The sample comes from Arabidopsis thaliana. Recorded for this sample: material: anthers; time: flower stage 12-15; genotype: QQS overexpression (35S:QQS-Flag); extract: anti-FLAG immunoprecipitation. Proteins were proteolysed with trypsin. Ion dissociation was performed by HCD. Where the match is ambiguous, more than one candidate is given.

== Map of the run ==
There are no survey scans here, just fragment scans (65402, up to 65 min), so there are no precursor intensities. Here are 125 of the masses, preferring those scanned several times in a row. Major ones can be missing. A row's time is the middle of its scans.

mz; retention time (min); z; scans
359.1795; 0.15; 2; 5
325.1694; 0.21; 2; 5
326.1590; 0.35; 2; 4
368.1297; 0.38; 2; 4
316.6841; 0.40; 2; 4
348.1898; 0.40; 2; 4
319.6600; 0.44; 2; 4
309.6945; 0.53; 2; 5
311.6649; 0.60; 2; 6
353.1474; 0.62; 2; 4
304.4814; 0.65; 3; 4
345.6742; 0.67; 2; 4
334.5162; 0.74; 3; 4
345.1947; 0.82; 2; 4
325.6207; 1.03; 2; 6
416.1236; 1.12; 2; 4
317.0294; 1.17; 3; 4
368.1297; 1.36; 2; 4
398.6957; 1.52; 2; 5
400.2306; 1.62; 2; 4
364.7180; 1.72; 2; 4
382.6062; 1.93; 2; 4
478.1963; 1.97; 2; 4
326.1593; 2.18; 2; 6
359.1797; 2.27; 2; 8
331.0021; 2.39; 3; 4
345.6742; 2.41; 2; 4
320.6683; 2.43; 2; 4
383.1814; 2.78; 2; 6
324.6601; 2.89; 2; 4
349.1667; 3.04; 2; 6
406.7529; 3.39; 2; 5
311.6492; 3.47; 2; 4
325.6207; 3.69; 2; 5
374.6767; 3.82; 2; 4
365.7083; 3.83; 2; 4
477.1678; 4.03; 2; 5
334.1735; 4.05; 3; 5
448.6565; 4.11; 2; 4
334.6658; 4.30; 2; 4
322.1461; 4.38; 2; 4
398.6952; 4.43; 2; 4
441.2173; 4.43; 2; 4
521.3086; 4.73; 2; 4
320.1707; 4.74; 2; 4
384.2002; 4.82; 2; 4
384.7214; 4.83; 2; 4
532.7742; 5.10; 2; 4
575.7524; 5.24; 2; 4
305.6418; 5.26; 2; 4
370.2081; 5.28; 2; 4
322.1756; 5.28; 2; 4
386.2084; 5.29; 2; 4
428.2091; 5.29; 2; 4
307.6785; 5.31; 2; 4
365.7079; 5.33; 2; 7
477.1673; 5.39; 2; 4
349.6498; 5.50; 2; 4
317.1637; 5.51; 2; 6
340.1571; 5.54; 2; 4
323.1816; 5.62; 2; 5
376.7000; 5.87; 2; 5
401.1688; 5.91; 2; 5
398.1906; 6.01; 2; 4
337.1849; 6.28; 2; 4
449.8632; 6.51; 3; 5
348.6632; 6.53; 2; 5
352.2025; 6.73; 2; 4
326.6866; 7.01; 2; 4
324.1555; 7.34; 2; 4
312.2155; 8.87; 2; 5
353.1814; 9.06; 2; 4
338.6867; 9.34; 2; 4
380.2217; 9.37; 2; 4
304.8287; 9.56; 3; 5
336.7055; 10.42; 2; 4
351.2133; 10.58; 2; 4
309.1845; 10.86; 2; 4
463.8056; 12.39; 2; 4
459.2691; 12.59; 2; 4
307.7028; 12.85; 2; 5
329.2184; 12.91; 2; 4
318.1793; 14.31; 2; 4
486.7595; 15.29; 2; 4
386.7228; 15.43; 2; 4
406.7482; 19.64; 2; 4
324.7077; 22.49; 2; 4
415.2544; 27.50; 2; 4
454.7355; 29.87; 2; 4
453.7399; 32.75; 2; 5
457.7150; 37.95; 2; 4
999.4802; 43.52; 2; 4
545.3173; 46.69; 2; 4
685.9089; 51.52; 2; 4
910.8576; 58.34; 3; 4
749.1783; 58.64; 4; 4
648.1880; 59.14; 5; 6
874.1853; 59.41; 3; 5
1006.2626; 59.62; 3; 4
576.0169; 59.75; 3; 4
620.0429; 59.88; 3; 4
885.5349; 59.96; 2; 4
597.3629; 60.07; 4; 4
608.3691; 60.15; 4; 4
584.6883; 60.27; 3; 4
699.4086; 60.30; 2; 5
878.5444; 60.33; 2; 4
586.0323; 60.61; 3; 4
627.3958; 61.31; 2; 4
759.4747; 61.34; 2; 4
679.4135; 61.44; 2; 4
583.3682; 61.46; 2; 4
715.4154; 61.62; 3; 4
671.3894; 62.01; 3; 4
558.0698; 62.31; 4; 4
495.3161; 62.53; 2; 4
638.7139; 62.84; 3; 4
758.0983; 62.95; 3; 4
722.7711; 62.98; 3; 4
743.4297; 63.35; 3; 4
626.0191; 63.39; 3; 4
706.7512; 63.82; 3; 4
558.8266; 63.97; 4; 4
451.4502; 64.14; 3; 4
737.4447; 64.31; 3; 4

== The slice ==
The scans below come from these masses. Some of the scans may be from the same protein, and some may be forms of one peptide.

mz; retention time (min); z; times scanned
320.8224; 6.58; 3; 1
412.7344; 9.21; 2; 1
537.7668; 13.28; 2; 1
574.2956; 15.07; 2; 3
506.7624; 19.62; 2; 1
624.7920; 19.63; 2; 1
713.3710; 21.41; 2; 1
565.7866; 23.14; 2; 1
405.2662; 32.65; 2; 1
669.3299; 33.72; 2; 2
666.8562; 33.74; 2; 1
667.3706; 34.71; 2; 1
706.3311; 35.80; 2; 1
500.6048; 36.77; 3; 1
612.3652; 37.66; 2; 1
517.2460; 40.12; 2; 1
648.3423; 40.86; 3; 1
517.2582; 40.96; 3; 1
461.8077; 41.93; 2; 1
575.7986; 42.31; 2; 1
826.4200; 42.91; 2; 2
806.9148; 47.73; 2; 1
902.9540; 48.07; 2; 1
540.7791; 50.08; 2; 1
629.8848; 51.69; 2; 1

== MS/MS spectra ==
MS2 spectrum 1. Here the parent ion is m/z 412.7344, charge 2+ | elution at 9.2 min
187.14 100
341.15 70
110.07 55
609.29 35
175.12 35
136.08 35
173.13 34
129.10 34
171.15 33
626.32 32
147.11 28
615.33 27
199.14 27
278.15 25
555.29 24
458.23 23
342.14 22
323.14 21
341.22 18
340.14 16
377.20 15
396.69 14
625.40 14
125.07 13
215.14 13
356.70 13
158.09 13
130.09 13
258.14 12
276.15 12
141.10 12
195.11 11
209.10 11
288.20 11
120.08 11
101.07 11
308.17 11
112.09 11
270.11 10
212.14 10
Fragment annotation:
- y1 +K, 147.11
- y5, 555.29
- y5^2, 278.15
- y6 +A, 626.32
- b2 +VV, 199.14
- b4 +AA, 341.22
- y1-H2O, 129.10
- y1-NH3, 130.09
- y6-NH3, 609.29
- a2, 171.15
- immonium H, 110.07
Potential peptides:
1) VVAAHEAK - 90%
From: Zinc-binding dehydrogenase, putative (Q8LBA4)

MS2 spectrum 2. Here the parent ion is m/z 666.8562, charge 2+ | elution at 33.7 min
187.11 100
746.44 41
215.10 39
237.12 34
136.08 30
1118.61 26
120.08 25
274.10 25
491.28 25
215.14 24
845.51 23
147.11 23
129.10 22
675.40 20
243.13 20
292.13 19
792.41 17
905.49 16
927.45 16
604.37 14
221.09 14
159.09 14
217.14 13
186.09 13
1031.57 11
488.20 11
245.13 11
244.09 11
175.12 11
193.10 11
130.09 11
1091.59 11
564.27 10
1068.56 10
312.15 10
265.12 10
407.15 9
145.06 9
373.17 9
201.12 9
Fragment annotation:
- y1 +K, 147.11
- y5, 491.28
- y6 +I, 604.37
- y7 +A, 675.40
- y8 +A, 746.44
- y9 +V, 845.51
- y11 +GE, 1031.57
- y12 +S, 1118.61
- b2 +DV, 215.10
- b5 +SGE, 488.20
- y1-H2O, 129.10
- y1-NH3, 130.09
- a2, 187.11
- SG internal, 145.06
- SGE internal, 274.10
- VSGE internal, 373.17
Potential peptides:
1) DVSGEVAAIGTSVK - 99%
From: Zinc-binding dehydrogenase, putative (Q8LBA4)

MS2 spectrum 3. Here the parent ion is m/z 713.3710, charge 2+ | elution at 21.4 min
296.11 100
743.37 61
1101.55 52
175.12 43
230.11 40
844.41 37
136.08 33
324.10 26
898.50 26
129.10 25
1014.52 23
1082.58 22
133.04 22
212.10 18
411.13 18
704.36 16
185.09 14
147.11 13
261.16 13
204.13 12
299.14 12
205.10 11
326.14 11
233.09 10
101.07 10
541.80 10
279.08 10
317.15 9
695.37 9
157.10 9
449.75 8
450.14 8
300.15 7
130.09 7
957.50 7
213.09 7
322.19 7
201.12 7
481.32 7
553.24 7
Fragment annotation:
- y1 +K, 147.11
- y2 +N, 261.16
- y8, 898.50
- y8^2, 449.75
- y10 +PS, 1082.58
- y10^2, 541.80
- b2 +QT, 230.11
- y1-H2O, 129.10
- y1-NH3, 130.09
- b2-H2O, 212.10
- b2-NH3, 213.09
- b3-H2O, 326.14
- a1, 101.07
- parent-H2O^2, 704.36
Potential peptides:
1) QTNPSPVEQALNK - 90%
From: Methyltransferase type 11 domain-containing protein (At4g29590, A0A178UTX2)

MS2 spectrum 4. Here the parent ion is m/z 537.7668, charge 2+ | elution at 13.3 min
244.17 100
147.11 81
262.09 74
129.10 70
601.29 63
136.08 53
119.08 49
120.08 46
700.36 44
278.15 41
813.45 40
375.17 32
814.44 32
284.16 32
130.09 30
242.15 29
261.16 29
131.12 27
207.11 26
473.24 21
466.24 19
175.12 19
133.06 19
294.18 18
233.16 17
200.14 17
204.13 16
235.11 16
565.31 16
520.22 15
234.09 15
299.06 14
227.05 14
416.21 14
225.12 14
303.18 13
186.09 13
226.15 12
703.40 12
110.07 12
Fragment annotation:
- y1 +K, 147.11
- y2 +G, 204.13
- y4 +PD, 416.21
- y5 +G, 473.24
- y7 +GA, 601.29
- y8 +V, 700.36
- y9 +L, 813.45
- b2 +TC(cam), 262.09
- b3 +L, 375.17
- y1-H2O, 129.10
- y1-NH3, 130.09
- a2, 234.09
- GAG internal, 186.09
Potential peptides:
1) TC(cam)LVGAGPDGK - 99%
From: SH3 domain-containing protein (TASH3, F4IL68)

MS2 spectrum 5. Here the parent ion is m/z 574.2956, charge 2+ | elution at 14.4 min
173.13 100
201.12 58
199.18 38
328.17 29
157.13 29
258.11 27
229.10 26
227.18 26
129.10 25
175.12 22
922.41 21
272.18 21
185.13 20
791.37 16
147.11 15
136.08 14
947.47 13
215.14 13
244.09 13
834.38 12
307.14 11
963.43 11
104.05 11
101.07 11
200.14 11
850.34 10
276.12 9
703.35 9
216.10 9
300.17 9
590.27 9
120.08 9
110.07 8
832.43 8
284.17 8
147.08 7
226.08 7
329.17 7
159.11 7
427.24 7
Fragment annotation:
- y7, 834.38
- y8 +I, 947.47
- b2 +TV, 201.12
- a2, 173.13
Potential peptides:
1) TVITDENKEV - 60%
2) something unlisted - 40%
From: Uncharacterized protein At5g48480 (At5g48480, Q9LV66), if the peptide is right

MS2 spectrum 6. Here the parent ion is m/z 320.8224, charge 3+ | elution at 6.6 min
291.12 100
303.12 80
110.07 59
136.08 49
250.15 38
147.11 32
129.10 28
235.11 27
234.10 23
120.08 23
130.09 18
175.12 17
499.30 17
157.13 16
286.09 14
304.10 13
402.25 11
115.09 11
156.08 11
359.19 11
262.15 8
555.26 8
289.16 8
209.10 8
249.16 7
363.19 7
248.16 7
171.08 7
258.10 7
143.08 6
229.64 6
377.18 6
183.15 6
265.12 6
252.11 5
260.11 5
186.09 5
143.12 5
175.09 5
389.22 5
Fragment annotation:
- y1 +R, 175.12
- y4 +NHE, 555.26
- a2, 249.16
- immonium H, 110.07
- immonium Y, 136.08
Potential peptides:
1) LYENHER - 50%
2) something unlisted - 50%
From: SH3 domain-containing protein (TASH3, F4IL68), if the peptide is right

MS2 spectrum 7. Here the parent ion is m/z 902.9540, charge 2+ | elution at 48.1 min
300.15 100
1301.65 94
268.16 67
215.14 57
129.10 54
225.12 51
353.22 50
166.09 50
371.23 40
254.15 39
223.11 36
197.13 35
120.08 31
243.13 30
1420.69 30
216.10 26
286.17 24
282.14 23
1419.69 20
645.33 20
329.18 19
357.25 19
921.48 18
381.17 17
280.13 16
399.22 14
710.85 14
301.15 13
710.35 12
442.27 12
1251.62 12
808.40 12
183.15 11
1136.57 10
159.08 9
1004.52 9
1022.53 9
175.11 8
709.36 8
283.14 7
Fragment annotation: no ion series assigned
Potential peptides: no peptide assigned

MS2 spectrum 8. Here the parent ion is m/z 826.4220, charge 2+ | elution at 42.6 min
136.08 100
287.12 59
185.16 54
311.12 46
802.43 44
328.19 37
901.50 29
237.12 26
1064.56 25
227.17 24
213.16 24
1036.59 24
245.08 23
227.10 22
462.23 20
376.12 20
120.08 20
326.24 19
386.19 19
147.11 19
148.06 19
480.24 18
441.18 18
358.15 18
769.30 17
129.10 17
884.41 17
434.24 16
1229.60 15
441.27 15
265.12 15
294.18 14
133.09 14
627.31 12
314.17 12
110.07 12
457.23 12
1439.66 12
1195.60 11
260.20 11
Fragment annotation:
- y1 +K, 147.11
- y2 +I, 260.20
- y7, 802.43
- y8 +V, 901.50
- y9 +Y, 1064.56
- y10 +M, 1195.60
- y12 +DE, 1439.66
- b2 +VL, 213.16
- b3 +D, 328.19
- b4 +E, 457.23
- y1-H2O, 129.10
- a2, 185.16
- DEM internal, 376.12
- immonium Y, 136.08
Potential peptides:
1) VLDEMYVGQDELIK - 90%
From: SH3 domain-containing protein (TASH3, F4IL68)

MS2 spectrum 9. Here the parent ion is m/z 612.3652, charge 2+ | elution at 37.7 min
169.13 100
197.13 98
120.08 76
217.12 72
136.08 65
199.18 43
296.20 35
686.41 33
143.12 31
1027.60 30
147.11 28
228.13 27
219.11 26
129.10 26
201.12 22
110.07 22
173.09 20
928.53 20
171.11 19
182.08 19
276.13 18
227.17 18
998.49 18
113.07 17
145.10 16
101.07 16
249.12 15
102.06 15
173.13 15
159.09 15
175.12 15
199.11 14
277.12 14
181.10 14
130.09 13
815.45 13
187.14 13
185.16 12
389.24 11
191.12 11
Fragment annotation:
- y1 +K, 147.11
- y3 +LE, 389.24
- y6 +PTV, 686.41
- y7 +E, 815.45
- y8 +L, 928.53
- y9 +V, 1027.60
- b2 +PV, 197.13
- b3 +V, 296.20
- y1-H2O, 129.10
- y1-NH3, 130.09
- a2, 169.13
- immonium E, 102.06
Potential peptides:
1) PVVLEPTVLEK - 99%
From: hypothetical protein (AT9943_LOCUS12928, A0A7G2EV96)

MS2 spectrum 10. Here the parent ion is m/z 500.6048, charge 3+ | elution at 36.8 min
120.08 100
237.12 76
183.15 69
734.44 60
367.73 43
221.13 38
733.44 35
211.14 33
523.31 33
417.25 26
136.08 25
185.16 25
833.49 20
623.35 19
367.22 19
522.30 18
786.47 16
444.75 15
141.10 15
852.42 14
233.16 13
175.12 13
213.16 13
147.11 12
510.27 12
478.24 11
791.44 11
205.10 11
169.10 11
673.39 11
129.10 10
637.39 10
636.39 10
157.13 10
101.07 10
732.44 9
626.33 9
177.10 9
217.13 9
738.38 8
Fragment annotation:
- y1 +K, 147.11
- y6, 626.33
- y1-H2O, 129.10
- a2, 221.13
- immonium F, 120.08
Potential peptides:
1) TFPITDVVAAHEAK as its M+1 isotope - 45%
2) something unlisted - 55%
From: Zinc-binding dehydrogenase, putative (Q8LBA4), if the peptide is right

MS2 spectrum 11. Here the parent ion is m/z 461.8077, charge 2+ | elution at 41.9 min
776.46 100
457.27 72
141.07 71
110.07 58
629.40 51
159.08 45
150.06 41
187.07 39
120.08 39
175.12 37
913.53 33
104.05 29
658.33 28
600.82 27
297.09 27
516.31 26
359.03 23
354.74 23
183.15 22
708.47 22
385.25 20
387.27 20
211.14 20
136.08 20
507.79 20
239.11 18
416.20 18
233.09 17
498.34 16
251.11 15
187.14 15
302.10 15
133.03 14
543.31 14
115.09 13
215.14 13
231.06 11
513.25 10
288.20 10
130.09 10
Fragment annotation:
- y1 +R, 175.12
- y2 +L, 288.20
- y3 +P, 385.25
- y4 +L, 498.34
- y6 +PL, 708.47
- y6^2, 354.74
- b2 +IT, 215.14
- a2, 187.14
Potential peptides:
1) ITPLLPLR - 90%
From: Phenylalanine ammonia-lyase 3 (PAL3, P45725)

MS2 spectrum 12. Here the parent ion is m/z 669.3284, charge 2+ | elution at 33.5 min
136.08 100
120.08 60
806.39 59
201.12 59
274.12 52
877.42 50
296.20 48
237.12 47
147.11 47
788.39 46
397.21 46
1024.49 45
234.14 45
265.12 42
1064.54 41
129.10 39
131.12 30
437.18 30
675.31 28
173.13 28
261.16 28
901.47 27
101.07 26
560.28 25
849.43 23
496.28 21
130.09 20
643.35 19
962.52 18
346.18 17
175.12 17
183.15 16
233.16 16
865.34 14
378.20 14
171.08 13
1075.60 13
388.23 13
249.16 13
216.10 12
Fragment annotation:
- y1 +R, 175.12
- y3 +NV, 388.23
- y5 +GD, 560.28
- y6 +D, 675.31
- y7 +L, 788.39
- y8 +I, 901.47
- y9 +Y, 1064.54
- b2 +LC(cam), 274.12
- b3 +Y, 437.18
- immonium Y, 136.08
Potential peptides:
1) LC(cam)YILDGDNVR - 99%
From: Adenylyl-sulfate kinase 1, chloroplastic (APK1, Q43295)

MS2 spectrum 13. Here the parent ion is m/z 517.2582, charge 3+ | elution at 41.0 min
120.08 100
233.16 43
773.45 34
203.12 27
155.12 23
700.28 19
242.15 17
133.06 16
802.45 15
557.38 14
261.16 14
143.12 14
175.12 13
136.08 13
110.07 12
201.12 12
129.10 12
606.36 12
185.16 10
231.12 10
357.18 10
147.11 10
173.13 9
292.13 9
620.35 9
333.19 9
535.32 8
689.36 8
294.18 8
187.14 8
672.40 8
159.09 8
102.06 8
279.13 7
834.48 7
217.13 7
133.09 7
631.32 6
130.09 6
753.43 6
Fragment annotation:
- y1 +K, 147.11
- y2 +F, 294.18
- y5 +GLA, 535.32
- y6 +A, 606.36
- y7 +F, 753.43
- b6, 700.28
- y1-H2O, 129.10
- y1-NH3, 130.09
- AGL internal, 242.15
- immonium E, 102.06
- immonium F, 120.08
Potential peptides:
1) KPDDDEPFAGLAFK - 90%
From: Elongation factor G, chloroplastic (CPEFG, Q9SI75)

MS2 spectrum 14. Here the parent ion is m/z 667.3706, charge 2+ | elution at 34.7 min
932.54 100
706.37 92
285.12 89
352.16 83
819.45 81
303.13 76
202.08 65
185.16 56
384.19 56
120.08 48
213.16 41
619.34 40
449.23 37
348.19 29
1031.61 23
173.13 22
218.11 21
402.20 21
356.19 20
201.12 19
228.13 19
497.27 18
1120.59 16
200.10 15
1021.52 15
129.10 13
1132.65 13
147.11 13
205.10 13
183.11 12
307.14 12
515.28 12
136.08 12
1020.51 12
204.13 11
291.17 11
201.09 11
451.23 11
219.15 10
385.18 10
Fragment annotation:
- y1 +K, 147.11
- y2 +G, 204.13
- y3 +S, 291.17
- y4 +G, 348.19
- y5 +T, 449.23
- y7 +GL, 619.34
- y8 +S, 706.37
- y9 +L, 819.45
- y10 +L, 932.54
- y11 +V, 1031.61
- y12 +T, 1132.65
- b2 +SN, 202.08
- b3 +T, 303.13
- b4 +V, 402.20
- b5 +L, 515.28
- y1-H2O, 129.10
- b3-H2O, 285.12
- b4-H2O, 384.19
- b5-H2O, 497.27
- TV-CO internal, 173.13
- TV-H2O internal, 183.11
- VL-CO internal, 185.16
- TV internal, 201.12
- VL internal, 213.16
Potential peptides:
1) SNTVLLSGLTGSGK - 99%
From: Signal recognition particle receptor subunit beta (C24_LOCUS21274, A0A5S9Y1P0)

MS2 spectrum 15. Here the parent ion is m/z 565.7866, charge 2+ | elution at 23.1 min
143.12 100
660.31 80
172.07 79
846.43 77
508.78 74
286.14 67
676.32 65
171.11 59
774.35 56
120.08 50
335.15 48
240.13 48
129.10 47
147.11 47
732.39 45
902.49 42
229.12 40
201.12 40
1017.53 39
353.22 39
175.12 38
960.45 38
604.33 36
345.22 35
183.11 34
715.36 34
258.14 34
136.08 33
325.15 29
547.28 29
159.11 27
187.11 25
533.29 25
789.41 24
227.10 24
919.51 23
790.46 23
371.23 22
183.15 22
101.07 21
Fragment annotation:
- y1 +R, 175.12
- y2 +C(cam), 335.15
- y5 +PLD, 660.31
- y6 +N, 774.35
- y8 +SV, 960.45
- b2 +AV, 171.11
- b3 +S, 258.14
- b3-H2O, 240.13
- a2, 143.12
Potential peptides:
1) AVSVNPLDC(cam)R - 99%
From: Zinc-binding dehydrogenase, putative (Q8LBA4)

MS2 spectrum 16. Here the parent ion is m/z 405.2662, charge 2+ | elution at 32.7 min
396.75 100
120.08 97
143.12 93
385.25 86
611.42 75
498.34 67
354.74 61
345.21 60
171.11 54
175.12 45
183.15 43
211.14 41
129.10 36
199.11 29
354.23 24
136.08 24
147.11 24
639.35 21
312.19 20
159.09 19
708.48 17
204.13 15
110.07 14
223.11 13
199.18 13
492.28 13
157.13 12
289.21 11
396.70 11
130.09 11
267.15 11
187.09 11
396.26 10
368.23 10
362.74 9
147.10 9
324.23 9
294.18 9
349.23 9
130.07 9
Relative to scan 11, this peptide measures about 113.08 Da lighter. Shared peaks include that scan's y1, y3, y4, y6 and y6^2.
Fragment annotation:
- y1 +R, 175.12
- y3 +PL, 385.25
- y4 +L, 498.34
- y5 +L, 611.42
- y6 +P, 708.48
- y6^2, 354.74
- b2 +TP, 199.11
- b3 +L, 312.19
- y3-NH3, 368.23
- b3-H2O, 294.18
- a2, 171.11
- parent-H2O^2, 396.26
- parent-NH3^2, 396.75
- PL-CO internal, 183.15
- PL internal, 211.14
- PLL internal, 324.23
Potential peptides:
1) TPLLPLR - 99%
From: Phenylalanine ammonia-lyase 3 (PAL3, P45725) (or a close relative)

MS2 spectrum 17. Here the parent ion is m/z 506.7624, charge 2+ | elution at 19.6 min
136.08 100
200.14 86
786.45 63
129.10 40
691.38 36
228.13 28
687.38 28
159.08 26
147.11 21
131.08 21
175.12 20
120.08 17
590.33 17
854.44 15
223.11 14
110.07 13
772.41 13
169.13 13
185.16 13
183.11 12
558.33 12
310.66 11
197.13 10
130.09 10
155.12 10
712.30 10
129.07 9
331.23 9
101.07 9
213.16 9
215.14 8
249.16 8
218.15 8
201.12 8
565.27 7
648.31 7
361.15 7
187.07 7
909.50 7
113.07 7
Fragment annotation:
- y1 +K, 147.11
- y2 +A, 218.15
- y3 +L, 331.23
- y5 +MQ, 590.33
- y6 +T, 691.38
- y7 +Y, 854.44
- b2 +AS, 159.08
- y1-H2O, 129.10
- y1-NH3, 130.09
- y2-H2O, 200.14
- y2-NH3, 201.12
- a2, 131.08
- TMQ internal, 361.15
- immonium Q, 101.07
- immonium Y, 136.08
Potential peptides:
1) ASYTMQLAK - 99%
From: Elongation factor G, chloroplastic (CPEFG, Q9SI75)

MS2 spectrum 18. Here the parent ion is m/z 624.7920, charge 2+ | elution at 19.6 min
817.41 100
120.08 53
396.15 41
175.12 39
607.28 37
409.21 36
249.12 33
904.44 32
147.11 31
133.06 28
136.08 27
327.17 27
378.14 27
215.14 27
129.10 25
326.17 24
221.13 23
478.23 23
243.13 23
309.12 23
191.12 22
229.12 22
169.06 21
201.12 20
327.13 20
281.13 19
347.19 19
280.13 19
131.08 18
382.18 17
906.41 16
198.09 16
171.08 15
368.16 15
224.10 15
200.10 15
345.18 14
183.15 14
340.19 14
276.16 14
Fragment annotation:
- y1 +K, 147.11
- y3 +AE, 347.19
- y4 +M, 478.23
- y5 +E, 607.28
- y7 +PI, 817.41
- y7^2, 409.21
- y8 +S, 904.44
- y1-H2O, 129.10
- b2-H2O, 169.06
- b4-H2O, 327.13
- PIE internal, 340.19
Potential peptides:
1) EGGTSPIEMAEK - 99%
From: Adenylyl-sulfate kinase 1, chloroplastic (APK1, Q43295)

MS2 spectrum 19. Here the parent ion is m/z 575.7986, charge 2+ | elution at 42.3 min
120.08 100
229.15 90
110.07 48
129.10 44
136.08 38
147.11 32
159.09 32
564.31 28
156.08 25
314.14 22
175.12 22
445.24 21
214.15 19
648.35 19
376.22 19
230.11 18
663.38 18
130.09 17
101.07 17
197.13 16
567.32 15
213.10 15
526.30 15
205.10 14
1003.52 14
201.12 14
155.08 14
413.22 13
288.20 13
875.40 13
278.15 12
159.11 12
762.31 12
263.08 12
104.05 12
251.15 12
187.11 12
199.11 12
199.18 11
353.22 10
Fragment annotation:
- y1 +R, 175.12
- y2 +L, 288.20
- y4 +FE, 564.31
- y5 +V, 663.38
- y7^2 +PE, 445.24
- y9 +GG, 1003.52
- b2 +FG, 205.10
- immonium F, 120.08
Potential peptides:
1) FGGPEVFELR - 99%
From: Zinc-binding dehydrogenase, putative (Q8LBA4)

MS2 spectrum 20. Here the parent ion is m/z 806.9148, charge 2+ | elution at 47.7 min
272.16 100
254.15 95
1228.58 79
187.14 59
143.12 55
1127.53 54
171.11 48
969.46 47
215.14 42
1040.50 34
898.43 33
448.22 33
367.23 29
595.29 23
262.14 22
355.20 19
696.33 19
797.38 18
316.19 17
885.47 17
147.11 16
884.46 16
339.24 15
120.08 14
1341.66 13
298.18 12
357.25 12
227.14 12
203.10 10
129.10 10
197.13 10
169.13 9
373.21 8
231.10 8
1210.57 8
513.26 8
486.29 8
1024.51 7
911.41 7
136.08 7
Fragment annotation:
- y1 +K, 147.11
- y2 +D, 262.14
- y3 +W, 448.22
- y4 +F, 595.29
- y5 +T, 696.33
- y6 +T, 797.38
- y7 +T, 898.43
- y8 +A, 969.46
- y9 +A, 1040.50
- y10 +S, 1127.53
- y11 +T, 1228.58
- y12 +I, 1341.66
- b2 +GI, 171.11
- b3 +T, 272.16
- b5 +IT, 486.29
- y1-H2O, 129.10
- y11-H2O, 1210.57
- b3-H2O, 254.15
- b4-H2O, 367.23
- a2, 143.12
- IT-CO internal, 187.14
- IT-H2O internal, 197.13
- TT internal, 203.10
- IT internal, 215.14
- TIT-H2O internal, 298.18
- TIT internal, 316.19
- ITSA internal, 373.21
- immonium F, 120.08
Potential peptides:
1) GITITSAATTTFWDK - 99%
From: Elongation factor G, chloroplastic (CPEFG, Q9SI75)

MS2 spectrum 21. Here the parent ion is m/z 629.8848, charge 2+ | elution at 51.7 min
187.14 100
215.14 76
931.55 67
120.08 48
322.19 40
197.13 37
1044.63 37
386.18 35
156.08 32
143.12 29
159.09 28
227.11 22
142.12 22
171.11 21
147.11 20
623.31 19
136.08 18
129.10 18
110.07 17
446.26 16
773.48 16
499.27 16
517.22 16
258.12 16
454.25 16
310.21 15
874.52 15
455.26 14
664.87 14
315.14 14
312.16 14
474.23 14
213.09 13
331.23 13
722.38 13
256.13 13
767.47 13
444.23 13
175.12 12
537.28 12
Fragment annotation:
- y1 +K, 147.11
- y3 +AI, 331.23
- y7, 773.48
- y8 +T, 874.52
- y9 +G, 931.55
- y10 +I, 1044.63
- b2 +IT, 215.14
- y1-H2O, 129.10
- b2-H2O, 197.13
- b3-H2O, 310.21
- a2, 187.14
- IG-CO internal, 143.12
- IG internal, 171.11
Potential peptides:
1) ITIGTTLLDAIK - 99%
From: hypothetical protein (AT9943_LOCUS12928, A0A7G2EV96)

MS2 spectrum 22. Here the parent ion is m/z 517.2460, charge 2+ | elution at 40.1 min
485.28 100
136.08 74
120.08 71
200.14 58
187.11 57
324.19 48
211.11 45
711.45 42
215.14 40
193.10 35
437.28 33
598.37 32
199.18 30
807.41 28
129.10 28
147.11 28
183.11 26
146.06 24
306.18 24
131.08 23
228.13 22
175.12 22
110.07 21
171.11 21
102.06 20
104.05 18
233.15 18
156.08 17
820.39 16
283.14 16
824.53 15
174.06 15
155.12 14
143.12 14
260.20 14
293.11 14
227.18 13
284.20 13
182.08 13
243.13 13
Fragment annotation:
- y1 +K, 147.11
- y2 +L, 260.20
- b1 +(ac)-M, 174.06
- y1-H2O, 129.10
- a1, 146.06
- immonium E, 102.06
- immonium M, 104.05
Potential peptides:
1) (ac)-MENLEDLK - 90%
From: Signal recognition particle receptor subunit beta (C24_LOCUS21274, A0A5S9Y1P0)

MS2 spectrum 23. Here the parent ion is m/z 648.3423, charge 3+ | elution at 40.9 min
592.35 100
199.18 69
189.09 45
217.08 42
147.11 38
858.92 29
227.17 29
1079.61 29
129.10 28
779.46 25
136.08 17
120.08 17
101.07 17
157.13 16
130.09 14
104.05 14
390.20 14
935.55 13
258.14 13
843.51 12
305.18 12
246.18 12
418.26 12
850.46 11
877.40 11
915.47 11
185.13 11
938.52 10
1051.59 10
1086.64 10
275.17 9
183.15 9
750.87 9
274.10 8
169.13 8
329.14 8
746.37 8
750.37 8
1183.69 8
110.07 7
Fragment annotation:
- y1 +K, 147.11
- y2 +Q, 275.17
- y7, 850.46
- y14^2, 858.92
- y15^2 +L, 915.47
- b2 +IL, 227.17
- y1-H2O, 129.10
- y1-NH3, 130.09
- y2-NH3, 258.14
- y12-NH3^2, 750.37
- a2, 199.18
- AEQ internal, 329.14
- immonium Q, 101.07
- immonium H, 110.07
- immonium Y, 136.08
- y12-NH3^2 isotope, 750.87
Potential peptides:
1) ILAEQWSHQGIEYLQK - 90%
From: Signal recognition particle receptor subunit beta (C24_LOCUS21274, A0A5S9Y1P0)
Apparently also in the isolation window: IPDKEILEIVK (2+), giving y2 246.18, y7 843.51, b8 938.52, b9 1051.59, y9 1086.64, y10 1183.69

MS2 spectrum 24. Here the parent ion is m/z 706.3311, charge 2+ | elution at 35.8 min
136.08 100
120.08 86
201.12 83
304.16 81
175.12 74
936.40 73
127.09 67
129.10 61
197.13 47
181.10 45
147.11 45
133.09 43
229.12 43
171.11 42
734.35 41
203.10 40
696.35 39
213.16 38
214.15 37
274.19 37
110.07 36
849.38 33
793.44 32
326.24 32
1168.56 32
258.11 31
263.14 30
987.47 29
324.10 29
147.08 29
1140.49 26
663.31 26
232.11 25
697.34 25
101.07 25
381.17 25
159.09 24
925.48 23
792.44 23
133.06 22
Fragment annotation:
- y1 +R, 175.12
- y2 +E, 304.16
- y5 +MLD, 663.31
- y6 +A, 734.35
- y7 +D, 849.38
- y8 +S, 936.40
- y10 +GF, 1140.49
- b2 +IG, 171.11
- immonium F, 120.08
Potential peptides:
1) IGTGFSDAMLDER - 99%
From: DNA ligase 1 (LIG1, Q42572)

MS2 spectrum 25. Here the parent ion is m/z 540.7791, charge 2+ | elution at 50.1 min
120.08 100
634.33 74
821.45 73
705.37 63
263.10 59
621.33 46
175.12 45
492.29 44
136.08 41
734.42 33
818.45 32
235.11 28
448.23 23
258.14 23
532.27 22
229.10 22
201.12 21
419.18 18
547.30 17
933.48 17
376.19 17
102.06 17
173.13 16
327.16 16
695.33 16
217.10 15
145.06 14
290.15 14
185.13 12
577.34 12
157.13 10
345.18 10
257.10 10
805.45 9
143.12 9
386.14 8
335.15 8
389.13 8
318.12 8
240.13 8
Fragment annotation:
- y1 +R, 175.12
- y2 +C(cam), 335.15
- y3 +L, 448.23
- y4 +V, 547.30
- y5 +S, 634.33
- y6 +A, 705.37
- y7 +L, 818.45
- y8 +D, 933.48
- b2 +FD, 263.10
- b3 +L, 376.19
- y2-NH3, 318.12
- a2, 235.11
- LA-CO internal, 157.13
- LA internal, 185.13
- immonium F, 120.08
Potential peptides:
1) FDLASVLC(cam)R - 99%
From: Isoamylase 3, chloroplastic (ISA3, Q9M0S5)
Apparently also in the isolation window: SGLSLEGFLR (2+), giving b2 145.06, b3 258.14, b4 345.18, y4 492.29, y5 621.33, y6 734.42, y7 821.45

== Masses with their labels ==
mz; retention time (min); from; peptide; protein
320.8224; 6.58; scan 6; LYENHER (uncertain); TASH3, if the peptide is right
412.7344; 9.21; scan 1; VVAAHEAK; Zinc-binding dehydrogenase, putative (Q8LBA4)
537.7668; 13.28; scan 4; TC(cam)LVGAGPDGK; TASH3
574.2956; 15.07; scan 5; TVITDENKEV (uncertain); At5g48480, if the peptide is right
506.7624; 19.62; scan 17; ASYTMQLAK; CPEFG
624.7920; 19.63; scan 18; EGGTSPIEMAEK; APK1
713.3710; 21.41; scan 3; QTNPSPVEQALNK; Methyltransferase type 11 domain-containing protein (A0A178UTX2)
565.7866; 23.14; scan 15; AVSVNPLDC(cam)R; Zinc-binding dehydrogenase, putative (Q8LBA4)
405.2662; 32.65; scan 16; TPLLPLR; PAL3 (or a close relative)
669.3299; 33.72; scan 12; LC(cam)YILDGDNVR; APK1
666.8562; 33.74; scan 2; DVSGEVAAIGTSVK; Zinc-binding dehydrogenase, putative (Q8LBA4)
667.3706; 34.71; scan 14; SNTVLLSGLTGSGK; Signal recognition particle receptor subunit beta (A0A5S9Y1P0)
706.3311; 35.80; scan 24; IGTGFSDAMLDER; LIG1
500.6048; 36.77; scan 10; TFPITDVVAAHEAK as its M+1 isotope (only a guess); Zinc-binding dehydrogenase, putative (Q8LBA4), if the peptide is right
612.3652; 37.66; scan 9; PVVLEPTVLEK; hypothetical protein (A0A7G2EV96)
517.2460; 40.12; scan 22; (ac)-MENLEDLK; Signal recognition particle receptor subunit beta (A0A5S9Y1P0)
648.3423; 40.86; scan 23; ILAEQWSHQGIEYLQK; Signal recognition particle receptor subunit beta (A0A5S9Y1P0)
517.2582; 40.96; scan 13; KPDDDEPFAGLAFK; CPEFG
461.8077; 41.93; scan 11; ITPLLPLR; PAL3
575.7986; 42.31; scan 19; FGGPEVFELR; Zinc-binding dehydrogenase, putative (Q8LBA4)
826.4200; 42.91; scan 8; VLDEMYVGQDELIK; TASH3
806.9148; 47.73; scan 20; GITITSAATTTFWDK; CPEFG
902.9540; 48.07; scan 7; unknown; -
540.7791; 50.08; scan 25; FDLASVLC(cam)R; ISA3
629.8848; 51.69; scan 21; ITIGTTLLDAIK; hypothetical protein (A0A7G2EV96)

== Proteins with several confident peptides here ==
- Scans 1, 2, 15 and 19: 4 peptides of Zinc-binding dehydrogenase, putative (Q8LBA4). These scans cover residues 40-49, 68-77, 98-111 and 346-353 of its 366 residues. Scan 10 may belong here too.
- Scans 4 and 8: 2 peptides of SH3 domain-containing protein (TASH3, F4IL68). These scans cover residues 662-672 and 851-864 of its 1198 residues. Scan 6 may belong here too.
- Scans 9 and 21: 2 peptides of hypothetical protein (AT9943_LOCUS12928, A0A7G2EV96). These scans cover residues 1031-1042 and 1118-1128 of its 1194 residues.
- Scans 11 and 16: 2 peptides of Phenylalanine ammonia-lyase 3 (PAL3, P45725). These scans cover residues 179-186 of its 694 residues. 1 of the peptides could also come from a close relative.
- Scans 12 and 18: 2 peptides of Adenylyl-sulfate kinase 1, chloroplastic (APK1, Q43295). These scans cover residues 131-141 and 252-263 of its 276 residues.
- Scans 13, 17 and 20: 3 peptides of Elongation factor G, chloroplastic (CPEFG, Q9SI75). These scans cover residues 146-160, 389-402 and 754-762 of its 783 residues.
- Scans 14, 22 and 23: 3 peptides of Signal recognition particle receptor subunit beta (C24_LOCUS21274, A0A5S9Y1P0). These scans cover residues 27-50 and 82-95 of its 286 residues.